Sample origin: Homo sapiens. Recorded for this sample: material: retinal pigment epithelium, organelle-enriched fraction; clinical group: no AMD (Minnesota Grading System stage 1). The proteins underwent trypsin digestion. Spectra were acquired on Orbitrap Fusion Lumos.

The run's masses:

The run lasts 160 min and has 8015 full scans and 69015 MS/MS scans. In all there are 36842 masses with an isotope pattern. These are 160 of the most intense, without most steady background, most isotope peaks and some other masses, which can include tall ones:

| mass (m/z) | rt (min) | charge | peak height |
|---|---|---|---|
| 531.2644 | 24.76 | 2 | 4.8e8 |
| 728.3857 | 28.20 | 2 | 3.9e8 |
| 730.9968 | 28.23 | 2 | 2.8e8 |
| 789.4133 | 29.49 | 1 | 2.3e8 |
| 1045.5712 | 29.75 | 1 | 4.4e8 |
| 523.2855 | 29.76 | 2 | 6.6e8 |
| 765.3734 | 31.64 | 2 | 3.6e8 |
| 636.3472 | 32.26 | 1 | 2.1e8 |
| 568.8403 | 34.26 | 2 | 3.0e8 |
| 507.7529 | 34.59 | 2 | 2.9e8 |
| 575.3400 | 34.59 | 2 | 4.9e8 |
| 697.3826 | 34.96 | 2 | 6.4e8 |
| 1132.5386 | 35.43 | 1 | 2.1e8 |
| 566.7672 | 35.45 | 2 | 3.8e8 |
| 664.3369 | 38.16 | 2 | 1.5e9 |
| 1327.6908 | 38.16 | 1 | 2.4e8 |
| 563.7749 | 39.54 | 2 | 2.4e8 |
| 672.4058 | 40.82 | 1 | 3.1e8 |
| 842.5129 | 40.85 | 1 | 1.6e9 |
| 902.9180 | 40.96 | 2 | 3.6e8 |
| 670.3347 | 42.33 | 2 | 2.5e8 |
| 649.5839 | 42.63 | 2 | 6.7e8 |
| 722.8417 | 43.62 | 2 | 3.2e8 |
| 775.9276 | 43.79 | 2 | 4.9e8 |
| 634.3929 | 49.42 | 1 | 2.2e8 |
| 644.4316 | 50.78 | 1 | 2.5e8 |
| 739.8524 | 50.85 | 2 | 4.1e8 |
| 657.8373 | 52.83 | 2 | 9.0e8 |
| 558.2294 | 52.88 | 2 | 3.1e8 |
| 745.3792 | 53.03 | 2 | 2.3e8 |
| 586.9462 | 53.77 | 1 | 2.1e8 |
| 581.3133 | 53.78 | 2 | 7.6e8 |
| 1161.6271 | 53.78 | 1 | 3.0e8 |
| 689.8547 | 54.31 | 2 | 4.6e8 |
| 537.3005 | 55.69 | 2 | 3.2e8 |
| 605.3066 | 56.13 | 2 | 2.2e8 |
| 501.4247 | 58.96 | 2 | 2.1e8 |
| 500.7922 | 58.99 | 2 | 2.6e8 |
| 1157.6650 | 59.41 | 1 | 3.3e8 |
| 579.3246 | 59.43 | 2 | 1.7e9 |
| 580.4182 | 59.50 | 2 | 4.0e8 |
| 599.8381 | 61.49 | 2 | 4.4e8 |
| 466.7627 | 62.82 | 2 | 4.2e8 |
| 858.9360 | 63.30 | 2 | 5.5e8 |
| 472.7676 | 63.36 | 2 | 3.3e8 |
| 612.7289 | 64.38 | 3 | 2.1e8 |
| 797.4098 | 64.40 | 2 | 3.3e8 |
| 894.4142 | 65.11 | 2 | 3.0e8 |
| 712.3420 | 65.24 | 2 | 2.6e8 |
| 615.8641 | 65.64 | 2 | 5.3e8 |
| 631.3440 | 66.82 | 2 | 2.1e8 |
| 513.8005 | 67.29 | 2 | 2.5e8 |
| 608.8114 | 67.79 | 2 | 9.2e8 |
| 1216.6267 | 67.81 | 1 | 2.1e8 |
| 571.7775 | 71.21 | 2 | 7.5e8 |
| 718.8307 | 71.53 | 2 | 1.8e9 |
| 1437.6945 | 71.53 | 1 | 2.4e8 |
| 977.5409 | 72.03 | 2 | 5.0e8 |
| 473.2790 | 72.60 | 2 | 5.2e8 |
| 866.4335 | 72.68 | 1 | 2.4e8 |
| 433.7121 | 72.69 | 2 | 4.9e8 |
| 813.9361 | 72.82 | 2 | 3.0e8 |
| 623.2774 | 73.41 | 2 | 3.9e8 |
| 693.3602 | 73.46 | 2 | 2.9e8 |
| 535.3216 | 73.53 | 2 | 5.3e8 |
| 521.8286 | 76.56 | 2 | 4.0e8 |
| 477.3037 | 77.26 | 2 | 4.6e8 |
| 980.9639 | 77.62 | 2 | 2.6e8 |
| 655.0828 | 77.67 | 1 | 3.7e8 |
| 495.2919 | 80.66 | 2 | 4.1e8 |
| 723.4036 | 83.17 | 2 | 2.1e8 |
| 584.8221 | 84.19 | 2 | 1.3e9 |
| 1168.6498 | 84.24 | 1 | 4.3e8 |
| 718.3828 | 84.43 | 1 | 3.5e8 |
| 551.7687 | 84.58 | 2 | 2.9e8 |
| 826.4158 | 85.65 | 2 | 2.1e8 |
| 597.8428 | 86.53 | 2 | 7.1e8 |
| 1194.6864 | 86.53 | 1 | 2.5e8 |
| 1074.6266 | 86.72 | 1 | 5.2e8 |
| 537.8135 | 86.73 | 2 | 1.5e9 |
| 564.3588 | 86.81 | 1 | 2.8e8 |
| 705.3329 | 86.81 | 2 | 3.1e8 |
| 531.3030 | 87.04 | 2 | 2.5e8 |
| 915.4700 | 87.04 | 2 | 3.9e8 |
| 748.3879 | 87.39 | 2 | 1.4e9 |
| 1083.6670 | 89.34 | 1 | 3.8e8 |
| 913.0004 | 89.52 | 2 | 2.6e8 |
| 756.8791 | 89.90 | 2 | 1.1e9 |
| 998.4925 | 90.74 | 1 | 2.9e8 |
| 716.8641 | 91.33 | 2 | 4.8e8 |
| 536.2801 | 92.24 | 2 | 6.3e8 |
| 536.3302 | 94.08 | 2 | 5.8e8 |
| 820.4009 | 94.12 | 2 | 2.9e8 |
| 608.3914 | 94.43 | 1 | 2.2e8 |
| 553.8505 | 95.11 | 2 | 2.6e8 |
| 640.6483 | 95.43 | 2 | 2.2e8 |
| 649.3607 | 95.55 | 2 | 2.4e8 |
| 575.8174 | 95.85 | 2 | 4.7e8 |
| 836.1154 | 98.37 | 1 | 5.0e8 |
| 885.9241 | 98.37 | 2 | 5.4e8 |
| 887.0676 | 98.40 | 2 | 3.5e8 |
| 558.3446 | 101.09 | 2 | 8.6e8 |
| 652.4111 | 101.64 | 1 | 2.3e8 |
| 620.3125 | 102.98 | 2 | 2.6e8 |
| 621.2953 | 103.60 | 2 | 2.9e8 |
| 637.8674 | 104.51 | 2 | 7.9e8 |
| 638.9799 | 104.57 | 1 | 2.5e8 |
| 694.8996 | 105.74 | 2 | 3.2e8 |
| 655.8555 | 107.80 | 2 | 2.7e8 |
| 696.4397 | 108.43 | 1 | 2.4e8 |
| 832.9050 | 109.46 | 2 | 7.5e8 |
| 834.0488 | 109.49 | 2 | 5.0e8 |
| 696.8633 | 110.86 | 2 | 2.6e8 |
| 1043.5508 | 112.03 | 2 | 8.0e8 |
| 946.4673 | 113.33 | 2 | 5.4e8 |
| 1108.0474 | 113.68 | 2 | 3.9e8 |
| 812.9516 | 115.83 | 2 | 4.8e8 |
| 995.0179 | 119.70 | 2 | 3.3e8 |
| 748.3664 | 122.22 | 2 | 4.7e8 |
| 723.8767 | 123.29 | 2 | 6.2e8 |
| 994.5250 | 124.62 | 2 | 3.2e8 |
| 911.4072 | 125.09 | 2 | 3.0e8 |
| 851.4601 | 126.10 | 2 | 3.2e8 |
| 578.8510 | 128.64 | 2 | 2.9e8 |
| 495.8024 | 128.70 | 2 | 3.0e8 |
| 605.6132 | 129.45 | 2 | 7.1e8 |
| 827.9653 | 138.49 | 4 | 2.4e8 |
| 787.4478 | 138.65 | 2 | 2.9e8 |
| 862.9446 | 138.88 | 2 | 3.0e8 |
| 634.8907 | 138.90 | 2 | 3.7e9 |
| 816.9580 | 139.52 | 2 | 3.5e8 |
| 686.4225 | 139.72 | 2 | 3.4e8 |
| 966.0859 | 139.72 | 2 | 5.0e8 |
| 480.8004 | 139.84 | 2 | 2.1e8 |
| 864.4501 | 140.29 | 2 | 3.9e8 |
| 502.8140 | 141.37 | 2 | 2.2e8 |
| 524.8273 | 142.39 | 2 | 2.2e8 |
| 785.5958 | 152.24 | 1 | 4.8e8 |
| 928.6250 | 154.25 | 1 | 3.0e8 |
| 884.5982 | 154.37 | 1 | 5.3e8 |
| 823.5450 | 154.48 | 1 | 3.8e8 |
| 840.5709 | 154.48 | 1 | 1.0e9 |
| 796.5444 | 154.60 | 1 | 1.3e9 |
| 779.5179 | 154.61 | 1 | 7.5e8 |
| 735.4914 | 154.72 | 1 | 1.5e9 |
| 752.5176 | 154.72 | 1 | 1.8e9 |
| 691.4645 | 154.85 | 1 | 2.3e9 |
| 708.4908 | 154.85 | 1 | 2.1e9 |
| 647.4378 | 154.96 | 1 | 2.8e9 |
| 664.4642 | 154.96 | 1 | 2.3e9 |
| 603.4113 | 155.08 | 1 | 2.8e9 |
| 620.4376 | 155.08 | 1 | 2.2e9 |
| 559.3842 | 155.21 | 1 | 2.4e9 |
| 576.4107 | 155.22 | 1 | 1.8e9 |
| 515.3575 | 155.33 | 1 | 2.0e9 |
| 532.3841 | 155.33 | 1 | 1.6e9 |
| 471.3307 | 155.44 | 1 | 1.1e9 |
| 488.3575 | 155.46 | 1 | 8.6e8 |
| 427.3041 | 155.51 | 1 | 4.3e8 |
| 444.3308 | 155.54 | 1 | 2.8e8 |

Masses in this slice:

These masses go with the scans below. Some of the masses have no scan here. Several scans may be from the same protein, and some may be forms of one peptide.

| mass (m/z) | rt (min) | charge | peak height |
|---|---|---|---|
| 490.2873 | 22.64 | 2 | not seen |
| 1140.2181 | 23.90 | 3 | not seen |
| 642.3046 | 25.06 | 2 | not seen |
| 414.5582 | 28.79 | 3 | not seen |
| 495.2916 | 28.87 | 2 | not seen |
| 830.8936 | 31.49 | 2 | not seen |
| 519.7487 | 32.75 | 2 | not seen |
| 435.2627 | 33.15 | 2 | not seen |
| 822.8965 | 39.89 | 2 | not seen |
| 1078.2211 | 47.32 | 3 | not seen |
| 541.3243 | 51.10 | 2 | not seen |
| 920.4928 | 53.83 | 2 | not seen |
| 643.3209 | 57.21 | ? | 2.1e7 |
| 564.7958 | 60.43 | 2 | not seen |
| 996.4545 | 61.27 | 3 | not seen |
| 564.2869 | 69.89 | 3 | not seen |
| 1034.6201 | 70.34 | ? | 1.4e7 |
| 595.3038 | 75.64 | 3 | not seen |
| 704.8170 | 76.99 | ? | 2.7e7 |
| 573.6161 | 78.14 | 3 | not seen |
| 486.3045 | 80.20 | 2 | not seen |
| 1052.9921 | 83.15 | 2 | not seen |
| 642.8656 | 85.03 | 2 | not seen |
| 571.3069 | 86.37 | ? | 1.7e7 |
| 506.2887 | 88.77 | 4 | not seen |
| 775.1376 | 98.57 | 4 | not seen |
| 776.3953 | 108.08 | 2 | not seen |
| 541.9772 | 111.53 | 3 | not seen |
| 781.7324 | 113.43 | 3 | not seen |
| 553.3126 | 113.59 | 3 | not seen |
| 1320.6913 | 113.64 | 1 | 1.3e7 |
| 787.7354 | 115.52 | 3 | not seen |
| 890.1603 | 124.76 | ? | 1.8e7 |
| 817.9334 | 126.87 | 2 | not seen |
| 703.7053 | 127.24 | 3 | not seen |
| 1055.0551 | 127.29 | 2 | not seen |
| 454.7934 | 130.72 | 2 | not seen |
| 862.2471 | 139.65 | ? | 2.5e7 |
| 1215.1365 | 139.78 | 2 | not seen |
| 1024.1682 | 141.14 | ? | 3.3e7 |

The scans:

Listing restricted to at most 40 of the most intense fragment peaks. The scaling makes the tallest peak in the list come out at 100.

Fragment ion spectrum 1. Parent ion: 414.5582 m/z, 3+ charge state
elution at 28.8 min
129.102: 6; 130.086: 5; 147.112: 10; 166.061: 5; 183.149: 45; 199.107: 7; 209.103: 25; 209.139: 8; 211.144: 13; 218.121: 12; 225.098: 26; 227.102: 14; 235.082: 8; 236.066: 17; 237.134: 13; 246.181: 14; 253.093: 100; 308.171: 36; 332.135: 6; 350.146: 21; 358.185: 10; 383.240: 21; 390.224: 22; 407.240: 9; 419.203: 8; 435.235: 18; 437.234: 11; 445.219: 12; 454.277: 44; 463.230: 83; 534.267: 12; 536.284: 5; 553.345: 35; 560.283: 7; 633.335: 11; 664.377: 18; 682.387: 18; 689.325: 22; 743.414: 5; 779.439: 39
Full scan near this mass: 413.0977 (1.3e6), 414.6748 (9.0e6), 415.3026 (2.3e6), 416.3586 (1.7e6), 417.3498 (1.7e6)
Labelled peaks: 147.112 y(1) +K, 246.181 y(2) +V, 383.240 y(3) +H, 454.277 y(4) +A, 553.345 y(5) +V, 682.387 y(6) +E, 779.439 y(7) +P, 390.224 y(7)^2+, 253.093 b(2) +DH, 350.146 b(3) +P, 463.230 b(4) +L, 560.283 b(5) +P, 689.325 b(6) +E, 129.102 y(1)-H2O, 130.086 y(1)-NH3, 664.377 y(6)-H2O, 235.082 b(2)-H2O, 332.135 b(3)-H2O, 445.219 b(4)-H2O, 225.098 a(2), 435.235 a(4), 183.149 internal PL-CO, 199.107 internal PE-CO, 209.103 internal AH, 209.139 internal HV-CO, 211.144 internal PL, 227.102 internal PE, 237.134 internal HV, 308.171 internal VAH, 407.240 internal VAHV, 534.267 internal PEVAH, 633.335 internal PEVAHV
Likeliest peptide: DHPLPEVAHVK (confident)
From: Cytochrome c oxidase subunit 4 isoform 1, mitochondrial (COX4I1, P13073)

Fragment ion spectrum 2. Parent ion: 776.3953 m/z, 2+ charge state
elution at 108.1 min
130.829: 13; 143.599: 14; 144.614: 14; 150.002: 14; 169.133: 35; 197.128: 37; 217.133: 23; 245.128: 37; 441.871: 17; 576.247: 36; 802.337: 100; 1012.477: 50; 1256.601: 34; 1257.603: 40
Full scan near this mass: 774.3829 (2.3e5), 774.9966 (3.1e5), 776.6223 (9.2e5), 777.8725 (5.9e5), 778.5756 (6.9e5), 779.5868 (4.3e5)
Labelled peaks: 576.247 y(5), 802.337 y(7) +PE, 1012.477 y(9) +PI, 1256.601 y(11) +PF, 197.128 b(2) +VP, 169.133 a(2), 217.133 internal PF-CO, 245.128 internal PF, 1257.603 y(11) isotope
Likeliest peptide: VPVPFPIPEPDGC[+57.0215]K (fairly confident)
From: NPC intracellular cholesterol transporter 2 (NPC2, P61916)

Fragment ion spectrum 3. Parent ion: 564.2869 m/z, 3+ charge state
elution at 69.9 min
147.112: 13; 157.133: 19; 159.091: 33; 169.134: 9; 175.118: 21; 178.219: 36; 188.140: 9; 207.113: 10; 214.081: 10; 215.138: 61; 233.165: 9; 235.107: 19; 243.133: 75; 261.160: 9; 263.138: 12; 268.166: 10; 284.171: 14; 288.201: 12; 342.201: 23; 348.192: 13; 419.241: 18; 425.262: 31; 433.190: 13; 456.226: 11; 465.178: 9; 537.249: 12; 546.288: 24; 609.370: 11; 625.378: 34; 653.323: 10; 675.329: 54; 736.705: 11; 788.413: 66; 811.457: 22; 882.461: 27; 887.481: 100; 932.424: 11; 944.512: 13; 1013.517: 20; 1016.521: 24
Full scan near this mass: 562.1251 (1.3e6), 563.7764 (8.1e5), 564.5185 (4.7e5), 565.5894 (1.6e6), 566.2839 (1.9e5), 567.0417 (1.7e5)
Labelled peaks: no ion series assigned
Likeliest peptide: unidentified

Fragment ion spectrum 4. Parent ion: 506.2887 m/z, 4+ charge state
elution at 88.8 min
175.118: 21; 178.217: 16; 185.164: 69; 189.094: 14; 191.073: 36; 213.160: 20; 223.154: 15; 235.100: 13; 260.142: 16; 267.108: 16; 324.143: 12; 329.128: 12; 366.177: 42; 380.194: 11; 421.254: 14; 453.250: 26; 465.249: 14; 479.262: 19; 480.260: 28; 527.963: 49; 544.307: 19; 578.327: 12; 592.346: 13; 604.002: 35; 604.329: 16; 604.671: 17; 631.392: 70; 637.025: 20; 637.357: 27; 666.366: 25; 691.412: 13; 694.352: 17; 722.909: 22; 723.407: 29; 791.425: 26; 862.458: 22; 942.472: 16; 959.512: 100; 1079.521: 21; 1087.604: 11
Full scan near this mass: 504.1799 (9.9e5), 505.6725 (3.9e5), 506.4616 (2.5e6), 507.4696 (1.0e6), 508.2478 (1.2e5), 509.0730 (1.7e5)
Labelled peaks: 175.118 y(1) +R, 421.254 y(3) +FV, 631.392 y(5) +PL, 791.425 y(6) +C[+57.0215], 862.458 y(7) +A, 959.512 y(8) +P, 480.260 y(8)^2+, 1087.604 y(9) +K, 544.307 y(9)^2+, 666.366 y(11)^2+ +IM, 722.909 y(12)^2+ +I, 527.963 y(13)^3+ +H, 604.002 y(15)^3+ +VE, 453.250 y(15)^4+, 637.025 y(16)^3+ +V, 213.160 b(2) +IV, 578.327 b(5) +VEH, 691.412 b(6) +I, 185.164 a(2), 260.142 internal MK, 267.108 internal EH, 329.128 internal PAC[+57.0215], 366.177 internal VEH, 380.194 internal EHI, 479.262 internal VEHI, 637.357 y(16)^3+ isotope, 723.407 y(12)^2+ isotope
Likeliest peptide: IVVEHIIMKPAC[+57.0215]PLFVR (confident)
From: Transmembrane protein 33 (TMEM33, P57088)

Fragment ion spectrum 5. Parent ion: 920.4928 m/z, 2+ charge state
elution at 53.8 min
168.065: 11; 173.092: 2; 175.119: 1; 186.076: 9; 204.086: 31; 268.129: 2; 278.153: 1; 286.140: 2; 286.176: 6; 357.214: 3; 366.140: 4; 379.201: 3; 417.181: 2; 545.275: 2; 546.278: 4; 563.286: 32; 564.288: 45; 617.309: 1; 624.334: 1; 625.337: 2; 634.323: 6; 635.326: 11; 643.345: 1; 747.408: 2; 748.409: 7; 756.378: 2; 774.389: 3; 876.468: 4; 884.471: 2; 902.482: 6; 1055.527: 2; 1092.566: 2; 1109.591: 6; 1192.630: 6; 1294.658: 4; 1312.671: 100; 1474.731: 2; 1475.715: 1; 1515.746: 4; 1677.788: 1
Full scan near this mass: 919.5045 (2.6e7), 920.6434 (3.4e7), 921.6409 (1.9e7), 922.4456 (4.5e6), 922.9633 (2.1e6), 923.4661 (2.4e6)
Labelled peaks: no ion series assigned
Likeliest peptide: none found

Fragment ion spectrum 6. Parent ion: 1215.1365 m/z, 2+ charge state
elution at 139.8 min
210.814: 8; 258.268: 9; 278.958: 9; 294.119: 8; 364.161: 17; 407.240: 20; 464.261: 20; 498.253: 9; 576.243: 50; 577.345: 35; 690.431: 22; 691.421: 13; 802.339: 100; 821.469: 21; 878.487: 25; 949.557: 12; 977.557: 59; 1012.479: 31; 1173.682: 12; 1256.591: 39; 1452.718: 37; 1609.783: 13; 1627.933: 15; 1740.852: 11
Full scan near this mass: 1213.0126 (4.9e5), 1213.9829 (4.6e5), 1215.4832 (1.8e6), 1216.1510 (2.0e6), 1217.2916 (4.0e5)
Compared with scan 2, this peptide measures about 877.48 Da heavier. Shared peaks include scan 2's y(5), y(7), y(9) and y(11).
Labelled peaks: 364.161 y(3) +GC[+57.0215]K, 576.243 y(5) +PD, 802.339 y(7) +PE, 1012.479 y(9) +PI, 1256.591 y(11) +PF, 1452.718 y(13) +PV, 407.240 b(4), 464.261 b(5) +G, 577.345 b(6) +I, 690.431 b(7) +L, 821.469 b(8) +M, 878.487 b(9) +G, 977.557 b(10) +V, 1173.682 b(12) +PV, 1627.933 b(16), 949.557 a(10)
Likeliest peptide: AVVHGILMGVPVPFPIPEPDGC[+57.0215]K (confident)
From: NPC intracellular cholesterol transporter 2 (NPC2, P61916)

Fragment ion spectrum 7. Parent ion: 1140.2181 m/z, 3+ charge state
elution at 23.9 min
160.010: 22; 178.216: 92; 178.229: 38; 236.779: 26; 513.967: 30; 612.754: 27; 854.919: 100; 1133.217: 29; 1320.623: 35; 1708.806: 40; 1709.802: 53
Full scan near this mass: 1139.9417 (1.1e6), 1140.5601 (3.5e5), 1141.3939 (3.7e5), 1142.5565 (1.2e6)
Labelled peaks: no ion series assigned
Likeliest peptide: unknown

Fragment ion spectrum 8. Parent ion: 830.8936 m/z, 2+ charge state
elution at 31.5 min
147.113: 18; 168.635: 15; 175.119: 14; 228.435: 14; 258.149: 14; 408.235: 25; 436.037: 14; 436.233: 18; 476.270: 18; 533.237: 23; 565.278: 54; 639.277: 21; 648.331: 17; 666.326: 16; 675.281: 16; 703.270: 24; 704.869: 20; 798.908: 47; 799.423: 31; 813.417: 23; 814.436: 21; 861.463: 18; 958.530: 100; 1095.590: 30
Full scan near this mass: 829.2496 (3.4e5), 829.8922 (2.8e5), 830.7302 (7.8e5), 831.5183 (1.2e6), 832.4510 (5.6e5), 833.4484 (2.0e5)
Labelled peaks: 147.113 y(1) +K, 476.270 y(4) +LSE, 861.463 y(8), 958.530 y(9) +P, 1095.590 y(10) +H, 703.270 b(6), 258.149 y(2)-H2O, 639.277 b(6)-CH4SO, 675.281 a(6)
Likeliest peptide: STTM[+15.9949]EHPSLGQLSEK (fairly confident)
From: Integrin beta-8 (ITGB8, P26012)

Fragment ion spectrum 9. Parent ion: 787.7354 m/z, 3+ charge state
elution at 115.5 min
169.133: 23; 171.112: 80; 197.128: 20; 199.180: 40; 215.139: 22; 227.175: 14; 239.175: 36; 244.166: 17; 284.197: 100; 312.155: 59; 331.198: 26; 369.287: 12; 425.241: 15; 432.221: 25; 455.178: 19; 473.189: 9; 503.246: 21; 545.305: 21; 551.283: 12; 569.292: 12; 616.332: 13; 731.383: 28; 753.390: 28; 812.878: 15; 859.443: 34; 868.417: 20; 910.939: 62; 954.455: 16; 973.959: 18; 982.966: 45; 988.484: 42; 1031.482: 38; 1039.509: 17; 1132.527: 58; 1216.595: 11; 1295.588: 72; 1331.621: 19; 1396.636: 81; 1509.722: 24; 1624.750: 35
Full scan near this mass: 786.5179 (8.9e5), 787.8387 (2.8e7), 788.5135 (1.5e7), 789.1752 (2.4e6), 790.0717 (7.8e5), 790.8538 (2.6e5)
Labelled peaks: 244.166 y(2) +PK, 331.198 y(3) +S, 503.246 y(5) +GD, 616.332 y(6) +L, 753.390 y(7) +H, 868.417 y(8) +D, 1031.482 y(9) +Y, 1132.527 y(10) +T, 1295.588 y(11) +Y, 1396.636 y(12) +T, 1509.722 y(13) +L, 1624.750 y(14) +D, 812.878 y(14)^2+, 910.939 y(16)^2+ +PV, 954.455 y(17)^2+ +S, 982.966 y(18)^2+ +G, 1039.509 y(19)^2+ +I, 171.112 b(2) +VA, 284.197 b(3) +L, 973.959 y(18)-H2O^2+, 169.133 internal PV-CO, 197.128 internal PV, 199.180 internal LI-CO, 215.139 internal LT, 227.175 internal LI, 312.155 internal PVD, 425.241 internal PVDL
Likeliest peptide: VALIGSPVDLTYTYDHLGDSPK (confident)
From: NADH-ubiquinone oxidoreductase 75 kDa subunit, mitochondrial (NDUFS1, P28331)
Probably co-isolated: ELDDLEQWIQER, charge 2, m/z 787.38; its peaks: 432.221 y(3), 473.189 b(4), 545.305 y(4), 731.383 y(5), 859.443 y(6), 988.484 y(7), 1216.595 y(9), 1331.621 y(10)

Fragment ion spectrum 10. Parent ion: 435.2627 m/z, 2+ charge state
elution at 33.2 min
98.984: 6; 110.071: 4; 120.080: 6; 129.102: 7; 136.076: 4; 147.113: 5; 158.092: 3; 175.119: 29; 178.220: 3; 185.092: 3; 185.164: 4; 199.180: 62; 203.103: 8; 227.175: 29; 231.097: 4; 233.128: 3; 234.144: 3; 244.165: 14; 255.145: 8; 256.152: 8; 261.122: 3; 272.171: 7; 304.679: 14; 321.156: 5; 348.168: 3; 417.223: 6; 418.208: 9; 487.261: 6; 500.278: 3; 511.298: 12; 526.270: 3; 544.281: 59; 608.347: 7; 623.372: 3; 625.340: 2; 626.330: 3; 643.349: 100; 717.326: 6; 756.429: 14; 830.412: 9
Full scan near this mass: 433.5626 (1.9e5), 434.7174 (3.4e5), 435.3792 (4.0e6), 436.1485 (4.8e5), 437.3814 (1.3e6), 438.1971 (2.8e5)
Labelled peaks: 175.119 y(1) +R, 272.171 y(2) +P, 487.261 y(4) +TN, 544.281 y(5) +G, 643.349 y(6) +V, 756.429 y(7) +L, 227.175 b(2) +LL, 158.092 y(1)-NH3, 255.145 y(2)-NH3, 526.270 y(5)-H2O, 625.340 y(6)-H2O, 626.330 y(6)-NH3, 199.180 a(2)
Likeliest peptide: LLVGTNPR (confident)
From: NADH-ubiquinone oxidoreductase 75 kDa subunit, mitochondrial (NDUFS1, P28331)

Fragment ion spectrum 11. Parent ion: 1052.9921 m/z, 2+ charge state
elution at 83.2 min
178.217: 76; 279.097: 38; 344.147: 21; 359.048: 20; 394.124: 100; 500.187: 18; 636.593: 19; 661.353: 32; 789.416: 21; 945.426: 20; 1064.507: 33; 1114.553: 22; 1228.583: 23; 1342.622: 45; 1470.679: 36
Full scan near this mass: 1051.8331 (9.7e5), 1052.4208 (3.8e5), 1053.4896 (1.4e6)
Labelled peaks: 1228.583 y(10), 279.097 b(2) +YD, 394.124 b(3) +D
Likeliest peptide: YDDNQKLAQLSENEYFK (tentative)
From: E3 ubiquitin-protein ligase CBL-B (CBLB, Q13191), if the peptide is right

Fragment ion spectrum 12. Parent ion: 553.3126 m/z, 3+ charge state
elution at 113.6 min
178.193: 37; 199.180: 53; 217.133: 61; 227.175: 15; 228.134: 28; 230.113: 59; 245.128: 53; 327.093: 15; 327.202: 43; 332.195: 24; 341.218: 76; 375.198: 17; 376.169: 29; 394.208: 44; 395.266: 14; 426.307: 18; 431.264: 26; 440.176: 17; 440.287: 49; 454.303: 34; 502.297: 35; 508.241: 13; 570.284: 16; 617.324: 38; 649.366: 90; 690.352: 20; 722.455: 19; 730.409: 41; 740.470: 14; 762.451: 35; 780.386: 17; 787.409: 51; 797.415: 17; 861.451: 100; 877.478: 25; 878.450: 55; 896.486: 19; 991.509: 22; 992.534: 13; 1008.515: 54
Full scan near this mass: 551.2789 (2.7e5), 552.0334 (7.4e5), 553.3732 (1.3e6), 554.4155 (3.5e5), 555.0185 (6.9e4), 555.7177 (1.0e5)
Labelled peaks: 332.195 y(3) +QGK, 431.264 y(4) +V, 502.297 y(5) +A, 649.366 y(6) +F, 762.451 y(7) +I, 227.175 b(2) +LI, 570.284 b(5) +DNN, 797.415 b(7) +IN, 896.486 b(8) +V, 780.386 b(7)-NH3, 992.534 b(9)-NH3, 199.180 a(2), 327.202 internal INV, 440.287 internal INVI
Likeliest peptide: LIDNNINVIFAVQGK (confident)
From: Integrin beta-8 (ITGB8, P26012)

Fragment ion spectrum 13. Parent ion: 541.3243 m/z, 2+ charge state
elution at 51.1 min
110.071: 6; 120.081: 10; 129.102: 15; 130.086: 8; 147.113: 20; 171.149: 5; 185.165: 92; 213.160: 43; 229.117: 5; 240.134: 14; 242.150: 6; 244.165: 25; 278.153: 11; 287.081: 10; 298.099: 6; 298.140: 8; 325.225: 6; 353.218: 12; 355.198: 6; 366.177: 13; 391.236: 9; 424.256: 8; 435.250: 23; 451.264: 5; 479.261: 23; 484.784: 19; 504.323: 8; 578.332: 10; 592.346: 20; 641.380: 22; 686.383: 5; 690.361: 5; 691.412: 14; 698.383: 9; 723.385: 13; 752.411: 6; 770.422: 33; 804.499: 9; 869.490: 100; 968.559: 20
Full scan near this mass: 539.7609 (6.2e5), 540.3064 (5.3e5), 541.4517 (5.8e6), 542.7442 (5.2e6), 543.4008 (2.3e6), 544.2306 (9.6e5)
Against scan 4, this peptide measures about 940.49 Da lighter. Shared peaks include that scan's b(2), b(5) and b(6). Shifted by that mass: that scan's y(9) to 147.113 (y(1) here).
Labelled peaks: 147.113 y(1) +K, 278.153 y(2) +M, 391.236 y(3) +I, 504.323 y(4) +I, 641.380 y(5) +H, 770.422 y(6) +E, 869.490 y(7) +V, 435.250 y(7)^2+, 968.559 y(8) +V, 484.784 y(8)^2+, 213.160 b(2) +IV, 578.332 b(5) +VEH, 691.412 b(6) +I, 804.499 b(7) +I, 129.102 y(1)-H2O, 130.086 y(1)-NH3, 752.411 y(6)-H2O, 185.165 a(2), 229.117 internal VE, 366.177 internal VEH, 479.261 internal VEHI, 110.071 imm(H)
Likeliest peptide: IVVEHIIMK (confident)
From: Transmembrane protein 33 (TMEM33, P57088)

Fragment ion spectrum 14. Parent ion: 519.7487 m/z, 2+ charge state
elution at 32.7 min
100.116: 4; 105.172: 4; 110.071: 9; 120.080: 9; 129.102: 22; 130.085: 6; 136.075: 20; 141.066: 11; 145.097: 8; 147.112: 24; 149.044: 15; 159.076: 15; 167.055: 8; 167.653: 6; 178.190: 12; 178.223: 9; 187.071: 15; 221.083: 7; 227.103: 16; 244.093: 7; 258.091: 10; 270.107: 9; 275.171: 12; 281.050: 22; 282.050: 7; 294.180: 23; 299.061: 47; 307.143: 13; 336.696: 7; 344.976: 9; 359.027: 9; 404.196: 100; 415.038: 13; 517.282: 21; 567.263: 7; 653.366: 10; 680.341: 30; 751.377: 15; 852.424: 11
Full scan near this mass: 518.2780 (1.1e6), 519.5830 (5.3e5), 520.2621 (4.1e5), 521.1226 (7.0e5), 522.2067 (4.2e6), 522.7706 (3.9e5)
Labelled peaks: 147.112 y(1) +K, 307.143 y(2) +C[+57.0215], 404.196 y(3) +P, 517.282 y(4) +L, 680.341 y(5) +Y, 751.377 y(6) +A, 852.424 y(7) +T, 187.071 b(2) +GE, 129.102 y(1)-H2O, 130.085 y(1)-NH3, 270.107 b(3)-H2O, 159.076 a(2), 258.091 internal PC[+57.0215], 136.075 imm(Y)
Likeliest peptide: GETAYLPC[+57.0215]K (confident)
From: Coxsackievirus and adenovirus receptor (CXADR, P78310)

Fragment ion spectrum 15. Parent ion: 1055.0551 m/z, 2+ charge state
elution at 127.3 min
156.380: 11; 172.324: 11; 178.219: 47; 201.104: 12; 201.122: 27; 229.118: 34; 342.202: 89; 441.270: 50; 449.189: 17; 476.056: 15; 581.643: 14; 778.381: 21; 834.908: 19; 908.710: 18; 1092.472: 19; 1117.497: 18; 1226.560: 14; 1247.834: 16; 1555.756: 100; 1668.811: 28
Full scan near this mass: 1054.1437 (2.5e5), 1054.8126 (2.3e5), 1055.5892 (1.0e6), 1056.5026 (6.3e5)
Labelled peaks: 1555.756 y(15), 778.381 y(15)^2+, 229.118 b(2) +DI, 342.202 b(3) +L, 441.270 b(4) +V, 201.122 a(2)
Likeliest peptide: DILVLPLDLTDTGSHEAATK (fairly confident)
From: Dehydrogenase/reductase SDR family member 7 (DHRS7, Q9Y394)

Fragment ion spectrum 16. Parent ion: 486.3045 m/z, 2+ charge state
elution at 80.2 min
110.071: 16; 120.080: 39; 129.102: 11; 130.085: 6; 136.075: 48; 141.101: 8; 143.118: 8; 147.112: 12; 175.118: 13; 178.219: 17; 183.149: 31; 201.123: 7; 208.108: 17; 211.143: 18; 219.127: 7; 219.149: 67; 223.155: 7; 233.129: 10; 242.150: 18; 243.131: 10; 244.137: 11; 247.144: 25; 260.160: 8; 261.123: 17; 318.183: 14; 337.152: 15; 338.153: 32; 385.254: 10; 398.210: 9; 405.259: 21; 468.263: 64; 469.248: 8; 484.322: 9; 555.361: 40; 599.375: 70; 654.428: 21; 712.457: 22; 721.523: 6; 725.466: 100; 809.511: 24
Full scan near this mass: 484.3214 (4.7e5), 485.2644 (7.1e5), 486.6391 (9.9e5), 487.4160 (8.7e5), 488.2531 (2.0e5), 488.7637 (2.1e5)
Labelled peaks: 175.118 y(1) +R, 385.254 y(3) +PL, 484.322 y(4) +V, 555.361 y(5) +A, 654.428 y(6) +V, 725.466 y(7) +A, 247.144 b(2) +FV, 318.183 b(3) +A, 219.149 a(2), 242.150 internal AVA, 120.080 imm(F)
Likeliest peptide: FVAVAVPLR (confident)
From: D(4) dopamine receptor (DRD4, P21917)

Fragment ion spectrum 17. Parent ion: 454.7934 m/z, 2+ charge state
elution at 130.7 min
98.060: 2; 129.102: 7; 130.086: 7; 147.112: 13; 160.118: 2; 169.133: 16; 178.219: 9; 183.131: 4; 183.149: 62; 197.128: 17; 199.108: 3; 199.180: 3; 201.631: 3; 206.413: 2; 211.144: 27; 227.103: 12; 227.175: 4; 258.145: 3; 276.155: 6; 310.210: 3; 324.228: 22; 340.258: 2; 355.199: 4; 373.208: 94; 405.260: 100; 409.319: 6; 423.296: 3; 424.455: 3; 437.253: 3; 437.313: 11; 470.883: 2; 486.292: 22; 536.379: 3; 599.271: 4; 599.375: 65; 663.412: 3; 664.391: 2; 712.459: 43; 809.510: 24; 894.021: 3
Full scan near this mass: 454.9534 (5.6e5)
Labelled peaks: 147.112 y(1) +K, 276.155 y(2) +E, 373.208 y(3) +P, 486.292 y(4) +L, 599.375 y(5) +L, 712.459 y(6) +I, 809.510 y(7) +P, 405.260 y(7)^2+, 197.128 b(2) +VP, 310.210 b(3) +I, 423.296 b(4) +L, 536.379 b(5) +L, 129.102 y(1)-H2O, 130.086 y(1)-NH3, 258.145 y(2)-H2O, 355.199 y(3)-H2O, 169.133 a(2), 183.149 internal PI-CO, 199.108 internal PE-CO, 199.180 internal IL-CO, 211.144 internal PI, 227.103 internal PE, 227.175 internal IL, 324.228 internal PIL, 340.258 internal ILL, 437.313 internal PILL
Likeliest peptide: VPILLPEK (confident)
From: Mannose-P-dolichol utilization defect 1 protein (MPDU1, O75352)

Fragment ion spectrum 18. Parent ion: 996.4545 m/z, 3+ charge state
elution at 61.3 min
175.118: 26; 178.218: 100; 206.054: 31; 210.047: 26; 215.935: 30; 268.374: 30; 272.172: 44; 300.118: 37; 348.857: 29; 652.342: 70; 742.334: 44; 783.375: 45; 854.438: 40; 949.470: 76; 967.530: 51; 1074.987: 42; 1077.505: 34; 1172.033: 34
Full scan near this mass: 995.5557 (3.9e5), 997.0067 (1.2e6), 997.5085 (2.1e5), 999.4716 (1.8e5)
Labelled peaks: no ion series assigned
Likeliest peptide: not identified

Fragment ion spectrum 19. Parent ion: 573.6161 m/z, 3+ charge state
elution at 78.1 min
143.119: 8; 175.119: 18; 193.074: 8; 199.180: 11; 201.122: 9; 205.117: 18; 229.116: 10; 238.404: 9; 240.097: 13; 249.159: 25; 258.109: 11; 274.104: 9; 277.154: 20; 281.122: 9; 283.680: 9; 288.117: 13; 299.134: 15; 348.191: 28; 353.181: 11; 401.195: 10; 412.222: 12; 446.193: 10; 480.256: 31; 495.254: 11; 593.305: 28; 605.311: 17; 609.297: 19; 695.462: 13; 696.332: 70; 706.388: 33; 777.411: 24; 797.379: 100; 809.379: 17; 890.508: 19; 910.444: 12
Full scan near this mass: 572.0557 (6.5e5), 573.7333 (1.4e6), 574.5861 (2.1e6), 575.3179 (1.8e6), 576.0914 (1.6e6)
Labelled peaks: 175.119 y(1) +R, 480.256 y(4) +TGF, 609.297 y(5) +E, 696.332 y(6) +S, 797.379 y(7) +T, 277.154 b(2) +IY, 348.191 b(3) +A, 809.379 b(7), 249.159 a(2), 281.122 internal PSN-H2O, 288.117 internal ETG, 299.134 internal PSN
Likeliest peptide: IYAYPSNITSETGFR (confident)
From: Transmembrane protein 192 (TMEM192, Q8IY95)

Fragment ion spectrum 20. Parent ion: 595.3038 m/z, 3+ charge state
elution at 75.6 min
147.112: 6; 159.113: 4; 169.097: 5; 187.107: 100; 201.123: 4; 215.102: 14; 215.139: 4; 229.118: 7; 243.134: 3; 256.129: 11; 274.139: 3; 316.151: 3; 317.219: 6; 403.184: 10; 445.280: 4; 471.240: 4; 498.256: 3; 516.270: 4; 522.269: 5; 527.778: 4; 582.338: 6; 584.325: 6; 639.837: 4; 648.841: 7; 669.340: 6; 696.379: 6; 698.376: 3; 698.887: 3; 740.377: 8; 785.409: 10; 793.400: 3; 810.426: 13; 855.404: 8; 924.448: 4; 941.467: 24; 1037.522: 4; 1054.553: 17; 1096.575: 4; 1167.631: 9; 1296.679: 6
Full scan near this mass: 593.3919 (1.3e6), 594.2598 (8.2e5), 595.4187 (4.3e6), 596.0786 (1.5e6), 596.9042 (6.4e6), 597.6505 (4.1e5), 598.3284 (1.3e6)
Labelled peaks: 147.112 y(1) +K, 317.219 y(3) +GI, 159.113 y(3)^2+, 445.280 y(4) +Q, 582.338 y(5) +H, 696.379 y(6) +N, 810.426 y(7) +N, 941.467 y(8) +M, 471.240 y(8)^2+, 1054.553 y(9) +L, 527.778 y(9)^2+, 1167.631 y(10) +L, 584.325 y(10)^2+, 1296.679 y(11) +E, 648.841 y(11)^2+, 698.376 y(12)^2+ +V, 785.409 y(14)^2+ +SS, 215.102 b(2) +DV, 793.400 y(7)-NH3, 924.448 y(8)-NH3, 1037.522 y(9)-NH3, 639.837 y(11)-H2O^2+, 187.107 a(2), 274.139 a(3), 201.123 internal VE-CO, 215.139 internal EL-CO, 229.118 internal VE, 243.134 internal EL, 316.151 internal SVE, 403.184 internal SSVE
Likeliest peptide: DVSSVELLMNNHQGIK (confident)
From: Spectrin beta chain, non-erythrocytic 1 (SPTBN1, Q01082)

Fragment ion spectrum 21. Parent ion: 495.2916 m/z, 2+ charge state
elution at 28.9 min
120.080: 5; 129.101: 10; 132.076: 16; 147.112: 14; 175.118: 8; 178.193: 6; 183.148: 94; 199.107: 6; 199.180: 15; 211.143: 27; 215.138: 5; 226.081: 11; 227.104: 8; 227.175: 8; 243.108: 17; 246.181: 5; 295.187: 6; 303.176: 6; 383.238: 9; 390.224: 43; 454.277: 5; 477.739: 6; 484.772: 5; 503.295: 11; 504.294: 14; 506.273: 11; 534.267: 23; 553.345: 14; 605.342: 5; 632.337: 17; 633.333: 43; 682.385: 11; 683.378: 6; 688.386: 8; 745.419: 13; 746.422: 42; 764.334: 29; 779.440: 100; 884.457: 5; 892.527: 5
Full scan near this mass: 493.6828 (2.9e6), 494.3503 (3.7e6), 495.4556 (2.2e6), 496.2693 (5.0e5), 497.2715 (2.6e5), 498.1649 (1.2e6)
Relative to scan 1, this peptide measures about 252.08 Da lighter. Shared peaks include that scan's y(1), y(2), y(3), y(4), y(5), y(6), y(7) and y(7)^2+. Shifted by that mass: that scan's b(4) to 211.143 (b(2) here).
Labelled peaks: 147.112 y(1) +K, 246.181 y(2) +V, 383.238 y(3) +H, 454.277 y(4) +A, 553.345 y(5) +V, 682.385 y(6) +E, 779.440 y(7) +P, 390.224 y(7)^2+, 892.527 y(8) +L, 211.143 b(2) +PL, 129.101 y(1)-H2O, 183.148 a(2), 199.107 internal PE-CO, 227.104 internal PE, 534.267 internal PEVAH, 633.333 internal PEVAHV
Likeliest peptide: PLPEVAHVK (confident)
From: Cytochrome c oxidase subunit 4 isoform 1, mitochondrial (COX4I1, P13073)

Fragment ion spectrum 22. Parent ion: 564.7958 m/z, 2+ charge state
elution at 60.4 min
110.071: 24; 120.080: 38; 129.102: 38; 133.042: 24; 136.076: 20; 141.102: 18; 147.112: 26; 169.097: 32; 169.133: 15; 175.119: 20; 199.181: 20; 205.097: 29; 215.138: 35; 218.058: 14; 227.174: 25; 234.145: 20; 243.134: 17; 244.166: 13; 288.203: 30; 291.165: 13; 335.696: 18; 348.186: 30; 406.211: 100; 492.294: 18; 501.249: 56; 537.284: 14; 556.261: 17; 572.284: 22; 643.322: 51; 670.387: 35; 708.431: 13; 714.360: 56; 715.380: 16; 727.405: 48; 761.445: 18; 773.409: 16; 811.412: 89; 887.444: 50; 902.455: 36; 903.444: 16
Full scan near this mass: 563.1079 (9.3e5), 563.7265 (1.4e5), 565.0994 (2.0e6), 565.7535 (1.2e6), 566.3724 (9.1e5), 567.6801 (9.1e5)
Labelled peaks: 147.112 y(1) +K, 244.166 y(2) +P, 501.249 y(4) +PC[+57.0215], 572.284 y(5) +A, 643.322 y(6) +A, 714.360 y(7) +A, 811.412 y(8) +P, 406.211 y(8)^2+, 205.097 b(2) +FG, 129.102 y(1)-H2O, 141.102 internal PA-CO, 169.097 internal PA, 120.080 imm(F), 133.042 imm(C(cam))
Likeliest peptide: FGLPAAAPC[+57.0215]PK (confident)
From: Cadherin EGF LAG seven-pass G-type receptor 2 (CELSR2, Q9HCU4)

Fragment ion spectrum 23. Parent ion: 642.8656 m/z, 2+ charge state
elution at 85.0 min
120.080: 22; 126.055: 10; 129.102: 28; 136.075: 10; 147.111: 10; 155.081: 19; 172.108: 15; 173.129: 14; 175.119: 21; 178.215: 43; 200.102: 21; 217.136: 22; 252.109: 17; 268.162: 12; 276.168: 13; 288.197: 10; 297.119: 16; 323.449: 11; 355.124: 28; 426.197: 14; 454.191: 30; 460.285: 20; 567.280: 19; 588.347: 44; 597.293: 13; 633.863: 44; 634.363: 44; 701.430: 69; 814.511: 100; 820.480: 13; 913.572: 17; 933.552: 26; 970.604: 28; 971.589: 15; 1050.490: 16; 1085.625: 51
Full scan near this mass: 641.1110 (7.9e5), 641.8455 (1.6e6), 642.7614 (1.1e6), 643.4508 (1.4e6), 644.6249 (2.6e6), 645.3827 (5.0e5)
Labelled peaks: 175.119 y(1) +R, 276.168 y(2) +T, 460.285 y(4) +AI, 588.347 y(5) +Q, 701.430 y(6) +L, 814.511 y(7) +L, 913.572 y(8) +V, 970.604 y(9) +G, 1085.625 y(10) +D, 200.102 b(2) +QA, 297.119 b(3)-H2O, 355.124 b(4)-NH3, 454.191 b(5)-NH3, 567.280 b(6)-NH3, 172.108 a(2), 633.863 precursor-H2O^2+, 634.363 precursor-NH3^2+
Likeliest peptide: QADGVLLQAITR (confident)
From: Cadherin EGF LAG seven-pass G-type receptor 2 (CELSR2, Q9HCU4)

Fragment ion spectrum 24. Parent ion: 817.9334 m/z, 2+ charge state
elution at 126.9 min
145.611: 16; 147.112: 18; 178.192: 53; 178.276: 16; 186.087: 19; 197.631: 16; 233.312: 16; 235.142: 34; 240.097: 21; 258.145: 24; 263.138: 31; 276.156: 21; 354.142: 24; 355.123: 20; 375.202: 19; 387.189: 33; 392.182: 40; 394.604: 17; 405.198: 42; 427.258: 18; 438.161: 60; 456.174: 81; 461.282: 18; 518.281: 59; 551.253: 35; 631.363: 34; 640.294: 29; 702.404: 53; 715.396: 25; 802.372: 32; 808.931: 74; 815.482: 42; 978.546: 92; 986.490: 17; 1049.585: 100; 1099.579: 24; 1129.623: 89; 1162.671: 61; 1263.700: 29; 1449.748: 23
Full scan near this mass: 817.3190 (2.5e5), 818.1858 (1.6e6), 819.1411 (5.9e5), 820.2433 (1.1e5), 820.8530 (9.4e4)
Labelled peaks: 147.112 y(1) +K, 276.156 y(2) +E, 405.198 y(3) +E, 518.281 y(4) +L, 631.363 y(5) +L, 702.404 y(6) +A, 815.482 y(7) +I, 978.546 y(8) +Y, 1049.585 y(9) +A, 1162.671 y(10) +L, 1263.700 y(11) +T, 186.087 b(2) +QG, 258.145 y(2)-H2O, 387.189 y(3)-H2O, 240.097 b(3)-NH3, 354.142 b(4)-H2O, 355.123 b(4)-NH3, 456.174 b(5)-NH3, 640.294 b(7)-NH3, 802.372 b(8)-H2O, 986.490 b(10)-H2O, 1099.579 b(11)-H2O, 808.931 precursor-H2O^2+, 427.258 internal ALLE
Likeliest peptide: QGADTLAYIALLEEK (confident)
From: Metaxin-3 (MTX3, Q5HYI7)

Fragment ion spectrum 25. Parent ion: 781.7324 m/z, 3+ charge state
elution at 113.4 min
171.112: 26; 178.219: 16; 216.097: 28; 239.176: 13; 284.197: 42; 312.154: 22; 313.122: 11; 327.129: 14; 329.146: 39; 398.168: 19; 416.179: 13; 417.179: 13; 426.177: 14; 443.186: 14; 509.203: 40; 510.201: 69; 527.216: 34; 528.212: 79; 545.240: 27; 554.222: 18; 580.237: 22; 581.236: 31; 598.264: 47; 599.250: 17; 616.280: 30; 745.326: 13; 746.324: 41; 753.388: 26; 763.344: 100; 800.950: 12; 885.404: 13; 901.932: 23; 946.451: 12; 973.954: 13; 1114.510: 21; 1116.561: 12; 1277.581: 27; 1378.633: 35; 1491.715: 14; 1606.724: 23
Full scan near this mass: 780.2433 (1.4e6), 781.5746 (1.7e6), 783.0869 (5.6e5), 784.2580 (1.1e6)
Labelled peaks: 753.388 y(7), 1114.510 y(10) +TYD[-18.0106], 1277.581 y(11) +Y, 1378.633 y(12) +T, 1491.715 y(13) +L, 1606.724 y(14) +D, 901.932 y(16)^2+ +PV, 973.954 y(18)^2+ +GS, 171.112 b(2) +VA, 284.197 b(3) +L, 312.154 internal PVD
Likeliest peptide: VALIGSPVDLTYTYD[-18.0106]HLGDSPK (doubtful); or VALIGSPVDLTYT[-18.0106]YDHLGDSPK (doubtful)
The fragments leave the site open.
From: NADH-ubiquinone oxidoreductase 75 kDa subunit, mitochondrial (NDUFS1, P28331), if the peptide is right

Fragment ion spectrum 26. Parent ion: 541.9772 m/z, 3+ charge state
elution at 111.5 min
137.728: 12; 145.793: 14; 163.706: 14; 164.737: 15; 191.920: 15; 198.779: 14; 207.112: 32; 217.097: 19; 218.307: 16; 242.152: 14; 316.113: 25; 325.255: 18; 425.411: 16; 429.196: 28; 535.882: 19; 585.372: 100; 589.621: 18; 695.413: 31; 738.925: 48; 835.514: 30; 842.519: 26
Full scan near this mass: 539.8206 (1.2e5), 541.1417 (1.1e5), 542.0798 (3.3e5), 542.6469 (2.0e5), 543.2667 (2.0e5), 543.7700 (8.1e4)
Labelled peaks: 585.372 y(5), 835.514 y(7) +HI, 695.413 y(12)^2+, 738.925 y(13)^2+ +S, 217.097 b(2)-H2O, 207.112 a(2), 242.152 internal IQ
Likeliest peptide: FSAELIQHIPLSLR (fairly confident)
From: ATP-dependent RNA helicase SUPV3L1, mitochondrial (SUPV3L1, Q8IYB8)

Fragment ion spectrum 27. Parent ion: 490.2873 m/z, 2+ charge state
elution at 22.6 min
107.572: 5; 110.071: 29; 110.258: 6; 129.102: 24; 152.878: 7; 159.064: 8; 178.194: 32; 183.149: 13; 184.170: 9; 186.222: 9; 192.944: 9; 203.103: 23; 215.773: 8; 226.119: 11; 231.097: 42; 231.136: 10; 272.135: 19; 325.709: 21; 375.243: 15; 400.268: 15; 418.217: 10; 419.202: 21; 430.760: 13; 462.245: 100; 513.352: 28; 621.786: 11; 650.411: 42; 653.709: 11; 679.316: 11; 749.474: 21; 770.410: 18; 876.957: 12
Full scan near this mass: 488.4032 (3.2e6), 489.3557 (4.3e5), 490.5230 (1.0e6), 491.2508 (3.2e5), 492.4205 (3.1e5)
Labelled peaks: 400.268 y(3) +RPK, 513.352 y(4) +I, 650.411 y(5) +H, 325.709 y(5)^2+, 749.474 y(6) +V, 375.243 y(6)^2+, 231.097 b(2) +TE, 129.102 y(1)-H2O, 430.760 y(7)-H2O^2+, 203.103 a(2), 110.071 imm(H)
Likeliest peptide: TEVHIRPK (confident)
From: Cytosol aminopeptidase (LAP3, P28838)

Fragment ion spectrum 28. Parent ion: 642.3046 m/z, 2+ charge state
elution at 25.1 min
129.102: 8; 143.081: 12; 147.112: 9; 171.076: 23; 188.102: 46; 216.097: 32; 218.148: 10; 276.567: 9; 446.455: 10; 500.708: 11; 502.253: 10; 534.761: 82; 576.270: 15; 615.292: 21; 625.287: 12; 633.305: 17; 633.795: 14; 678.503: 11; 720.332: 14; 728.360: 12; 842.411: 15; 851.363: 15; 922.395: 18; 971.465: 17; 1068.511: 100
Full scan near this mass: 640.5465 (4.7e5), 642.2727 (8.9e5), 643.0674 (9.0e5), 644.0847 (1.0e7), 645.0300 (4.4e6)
Labelled peaks: 147.112 y(1) +K, 218.148 y(2) +A, 615.292 y(5) +HEM, 842.411 y(7) +NL, 971.465 y(8) +E, 1068.511 y(9) +P, 534.761 y(9)^2+, 216.097 b(2) +NT, 129.102 y(1)-H2O, 576.270 y(10)-H2O^2+, 188.102 a(2), 633.305 precursor-H2O^2+, 633.795 precursor-NH3^2+, 720.332 internal PENLHE
Likeliest peptide: NTPENLHEMAK (confident)
From: Endoribonuclease LACTB2 (LACTB2, Q53H82)

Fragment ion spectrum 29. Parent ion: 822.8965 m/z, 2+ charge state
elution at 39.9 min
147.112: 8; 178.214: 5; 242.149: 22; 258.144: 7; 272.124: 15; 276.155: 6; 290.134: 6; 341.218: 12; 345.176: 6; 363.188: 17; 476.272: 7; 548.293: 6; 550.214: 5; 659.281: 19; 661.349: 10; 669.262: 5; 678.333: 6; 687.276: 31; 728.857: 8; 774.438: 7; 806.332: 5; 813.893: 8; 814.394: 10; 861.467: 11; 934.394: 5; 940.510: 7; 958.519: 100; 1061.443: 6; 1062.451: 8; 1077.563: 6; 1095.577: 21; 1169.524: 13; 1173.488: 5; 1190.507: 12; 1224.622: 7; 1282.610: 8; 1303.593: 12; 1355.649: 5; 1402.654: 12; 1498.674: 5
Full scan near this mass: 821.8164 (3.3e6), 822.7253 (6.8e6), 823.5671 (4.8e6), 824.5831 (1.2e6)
Against scan 8, this peptide measures about 15.99 Da lighter. The peaks in common include scan 8's y(1), y(4), y(8), y(9) and y(10). Moved by the same mass: scan 8's b(6) to 687.276.
Labelled peaks: 147.112 y(1) +K, 276.155 y(2) +E, 363.188 y(3) +S, 476.272 y(4) +L, 661.349 y(6) +GQ, 774.438 y(7) +L, 861.467 y(8) +S, 958.519 y(9) +P, 1095.577 y(10) +H, 548.293 y(10)^2+, 1224.622 y(11) +E, 1355.649 y(12) +M, 678.333 y(12)^2+, 728.857 y(13)^2+ +T, 290.134 b(3) +STT, 550.214 b(5) +ME, 687.276 b(6) +H, 1169.524 b(11), 1282.610 b(12) +L, 1498.674 b(14) +SE, 258.144 y(2)-H2O, 345.176 y(3)-H2O, 940.510 y(9)-H2O, 1077.563 y(10)-H2O, 272.124 b(3)-H2O, 669.262 b(6)-H2O, 659.281 a(6), 813.893 precursor-H2O^2+, 242.149 internal QL, 814.394 precursor-H2O^2+ isotope
Likeliest peptide: STTMEHPSLGQLSEK (confident)
From: Integrin beta-8 (ITGB8, P26012)

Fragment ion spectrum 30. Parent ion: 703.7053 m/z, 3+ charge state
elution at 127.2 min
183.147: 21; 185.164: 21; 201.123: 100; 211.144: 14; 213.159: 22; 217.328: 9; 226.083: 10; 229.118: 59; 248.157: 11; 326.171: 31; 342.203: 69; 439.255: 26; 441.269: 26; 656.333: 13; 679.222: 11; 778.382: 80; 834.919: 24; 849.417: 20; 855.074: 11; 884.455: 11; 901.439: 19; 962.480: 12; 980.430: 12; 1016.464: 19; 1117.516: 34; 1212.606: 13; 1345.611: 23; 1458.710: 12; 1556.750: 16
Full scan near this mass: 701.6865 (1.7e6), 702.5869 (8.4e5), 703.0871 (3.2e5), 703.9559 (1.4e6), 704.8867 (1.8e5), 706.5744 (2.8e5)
Same neutral mass as scan 15, in a different charge state and at about the same time. Shared peaks include scan 15's b(2), b(3), b(4) and y(15)^2+.
Labelled peaks: 248.157 y(2) +TK, 656.333 y(6), 901.439 y(9) +TGS, 1016.464 y(10) +D, 1117.516 y(11) +T, 1345.611 y(13) +DL, 1458.710 y(14) +L, 778.382 y(15)^2+ +P, 834.919 y(16)^2+ +L, 884.455 y(17)^2+ +V, 229.118 b(2) +DI, 342.203 b(3) +L, 441.269 b(4) +V, 1212.606 y(12)-H2O, 201.123 a(2), 183.147 internal LP-CO, 185.164 internal LV-CO, 211.144 internal LP, 213.159 internal LV, 326.171 internal PLD, 439.255 internal LPLD
Likeliest peptide: DILVLPLDLTDTGSHEAATK (confident)
From: Dehydrogenase/reductase SDR family member 7 (DHRS7, Q9Y394)

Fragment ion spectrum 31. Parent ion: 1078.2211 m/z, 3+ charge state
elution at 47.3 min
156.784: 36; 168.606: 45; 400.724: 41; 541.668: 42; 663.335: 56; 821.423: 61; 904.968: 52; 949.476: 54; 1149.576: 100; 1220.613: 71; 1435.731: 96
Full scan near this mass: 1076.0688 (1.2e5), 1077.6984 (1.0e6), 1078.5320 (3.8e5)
Labelled peaks: 949.476 y(9), 1149.576 y(11) +SL, 1220.613 y(12) +A, 904.968 b(18)^2+
Likeliest peptide: RGSPTPGTRSC[+57.0215]LAPSLGLFGASLTMATEVAAR (tentative)
From: Inositol-trisphosphate 3-kinase B (ITPKB, P27987), if the peptide is right

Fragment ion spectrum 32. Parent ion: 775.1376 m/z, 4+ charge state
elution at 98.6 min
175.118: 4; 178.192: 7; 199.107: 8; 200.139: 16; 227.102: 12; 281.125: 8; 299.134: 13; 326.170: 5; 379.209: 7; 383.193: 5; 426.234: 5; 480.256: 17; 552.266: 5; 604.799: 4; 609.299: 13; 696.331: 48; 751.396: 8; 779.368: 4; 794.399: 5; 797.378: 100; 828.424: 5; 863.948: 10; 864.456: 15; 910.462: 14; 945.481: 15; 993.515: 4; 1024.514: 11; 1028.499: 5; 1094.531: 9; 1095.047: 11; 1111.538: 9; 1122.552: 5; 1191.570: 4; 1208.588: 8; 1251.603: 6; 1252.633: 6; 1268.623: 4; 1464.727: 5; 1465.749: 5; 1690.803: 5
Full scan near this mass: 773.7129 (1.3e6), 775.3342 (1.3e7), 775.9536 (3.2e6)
Against scan 19, the neutral mass is about 1378.69 Da heavier. Shared peaks include that scan's y(1), y(4), y(5), y(6) and y(7).
Labelled peaks: 175.118 y(1) +R, 379.209 y(3) +GF, 480.256 y(4) +T, 609.299 y(5) +E, 696.331 y(6) +S, 797.378 y(7) +T, 910.462 y(8) +I, 1024.514 y(9) +N, 1111.538 y(10) +S, 1208.588 y(11) +P, 604.799 y(11)^2+, 200.139 b(2) +AK, 426.234 b(4) +PE, 751.396 b(7) +PDI, 993.515 b(9) +LE, 1251.603 b(11) +EE, 828.424 b(14)^2+ +KIY, 863.948 b(15)^2+ +A, 945.481 b(16)^2+ +Y, 1094.531 b(19)^2+ +PSN, 779.368 y(7)-H2O, 1191.570 y(11)-NH3, 199.107 internal PE-CO, 227.102 internal PE, 281.125 internal PSN-H2O, 299.134 internal PSN, 326.170 internal PDI, 552.266 internal PEPDI, 864.456 b(15)^2+ isotope
Likeliest peptide: AKPEPDILEEEKIYAYPSNITSETGFR (confident)
From: Transmembrane protein 192 (TMEM192, Q8IY95)

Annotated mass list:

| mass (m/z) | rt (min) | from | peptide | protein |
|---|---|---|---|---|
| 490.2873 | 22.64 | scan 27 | TEVHIRPK | LAP3 |
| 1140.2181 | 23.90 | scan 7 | unlabelled | - |
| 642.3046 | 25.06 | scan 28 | NTPENLHEMAK | LACTB2 |
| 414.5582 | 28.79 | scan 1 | DHPLPEVAHVK | COX4I1 |
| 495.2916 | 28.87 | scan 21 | PLPEVAHVK | COX4I1 |
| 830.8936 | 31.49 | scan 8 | STTM[+15.9949]EHPSLGQLSEK | ITGB8 |
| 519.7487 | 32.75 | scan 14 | GETAYLPC[+57.0215]K | CXADR |
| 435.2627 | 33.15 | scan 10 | LLVGTNPR | NDUFS1 |
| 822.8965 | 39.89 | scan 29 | STTMEHPSLGQLSEK | ITGB8 |
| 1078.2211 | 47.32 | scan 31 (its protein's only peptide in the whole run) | RGSPTPGTRSC[+57.0215]LAPSLGLFGASLTMATEVAAR (uncertain) | ITPKB, if the peptide is right (rests on one peptide) |
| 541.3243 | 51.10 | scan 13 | IVVEHIIMK | TMEM33 |
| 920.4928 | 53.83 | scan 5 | unlabelled | - |
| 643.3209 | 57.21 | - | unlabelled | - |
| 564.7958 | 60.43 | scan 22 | FGLPAAAPC[+57.0215]PK | CELSR2 |
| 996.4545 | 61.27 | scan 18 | unlabelled | - |
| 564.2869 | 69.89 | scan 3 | unlabelled | - |
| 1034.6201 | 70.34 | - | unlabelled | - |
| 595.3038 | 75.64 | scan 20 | DVSSVELLMNNHQGIK | SPTBN1 |
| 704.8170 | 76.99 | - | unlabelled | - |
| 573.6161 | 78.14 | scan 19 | IYAYPSNITSETGFR | TMEM192 |
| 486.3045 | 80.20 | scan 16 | FVAVAVPLR | DRD4 |
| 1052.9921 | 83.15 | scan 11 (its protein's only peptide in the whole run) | YDDNQKLAQLSENEYFK (uncertain) | CBLB, if the peptide is right (rests on one peptide) |
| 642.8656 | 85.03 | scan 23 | QADGVLLQAITR | CELSR2 |
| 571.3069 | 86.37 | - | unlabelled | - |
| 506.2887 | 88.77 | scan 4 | IVVEHIIMKPAC[+57.0215]PLFVR | TMEM33 |
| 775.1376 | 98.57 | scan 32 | AKPEPDILEEEKIYAYPSNITSETGFR | TMEM192 |
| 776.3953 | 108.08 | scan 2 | VPVPFPIPEPDGC[+57.0215]K | NPC2 |
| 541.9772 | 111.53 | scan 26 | FSAELIQHIPLSLR | SUPV3L1 |
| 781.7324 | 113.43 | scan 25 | VALIGSPVDLTYTYD[-18.0106]HLGDSPK (only a guess) | NDUFS1, if the peptide is right |
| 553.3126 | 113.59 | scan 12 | LIDNNINVIFAVQGK | ITGB8 |
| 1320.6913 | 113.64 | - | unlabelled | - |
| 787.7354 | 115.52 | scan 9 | VALIGSPVDLTYTYDHLGDSPK | NDUFS1 |
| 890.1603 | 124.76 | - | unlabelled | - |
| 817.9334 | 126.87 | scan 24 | QGADTLAYIALLEEK | MTX3 |
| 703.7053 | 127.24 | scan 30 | DILVLPLDLTDTGSHEAATK | DHRS7 |
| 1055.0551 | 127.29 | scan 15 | DILVLPLDLTDTGSHEAATK | DHRS7 |
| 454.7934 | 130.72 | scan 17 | VPILLPEK | MPDU1 |
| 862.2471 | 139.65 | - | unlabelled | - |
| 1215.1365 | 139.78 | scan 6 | AVVHGILMGVPVPFPIPEPDGC[+57.0215]K | NPC2 |
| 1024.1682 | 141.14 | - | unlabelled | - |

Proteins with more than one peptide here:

- Scans 1 and 21: 2 peptides of Cytochrome c oxidase subunit 4 isoform 1, mitochondrial (COX4I1, P13073). These scans cover residues 43-53 of its 169 residues.
- Scans 2 and 6: 2 peptides of NPC intracellular cholesterol transporter 2 (NPC2, P61916). These scans cover residues 72-94 of its 151 residues.
- Scans 4 and 13: 2 peptides of Transmembrane protein 33 (TMEM33, P57088). These scans cover residues 213-229 of its 247 residues.
- Scans 8, 12 and 29: 2 peptides of Integrin beta-8 (ITGB8, P26012). These scans cover residues 317-346 of its 769 residues.
- Scans 9 and 10: 2 peptides of NADH-ubiquinone oxidoreductase 75 kDa subunit, mitochondrial (NDUFS1, P28331). These scans cover residues 401-408 and 429-450 of its 727 residues. Scan 25 may belong here too.
- Scans 19 and 32: 2 peptides of Transmembrane protein 192 (TMEM192, Q8IY95). These scans cover residues 200-226 of its 271 residues.
- Scans 22 and 23: 2 peptides of Cadherin EGF LAG seven-pass G-type receptor 2 (CELSR2, Q9HCU4). These scans cover residues 1648-1659 and 1991-2001 of its 2923 residues.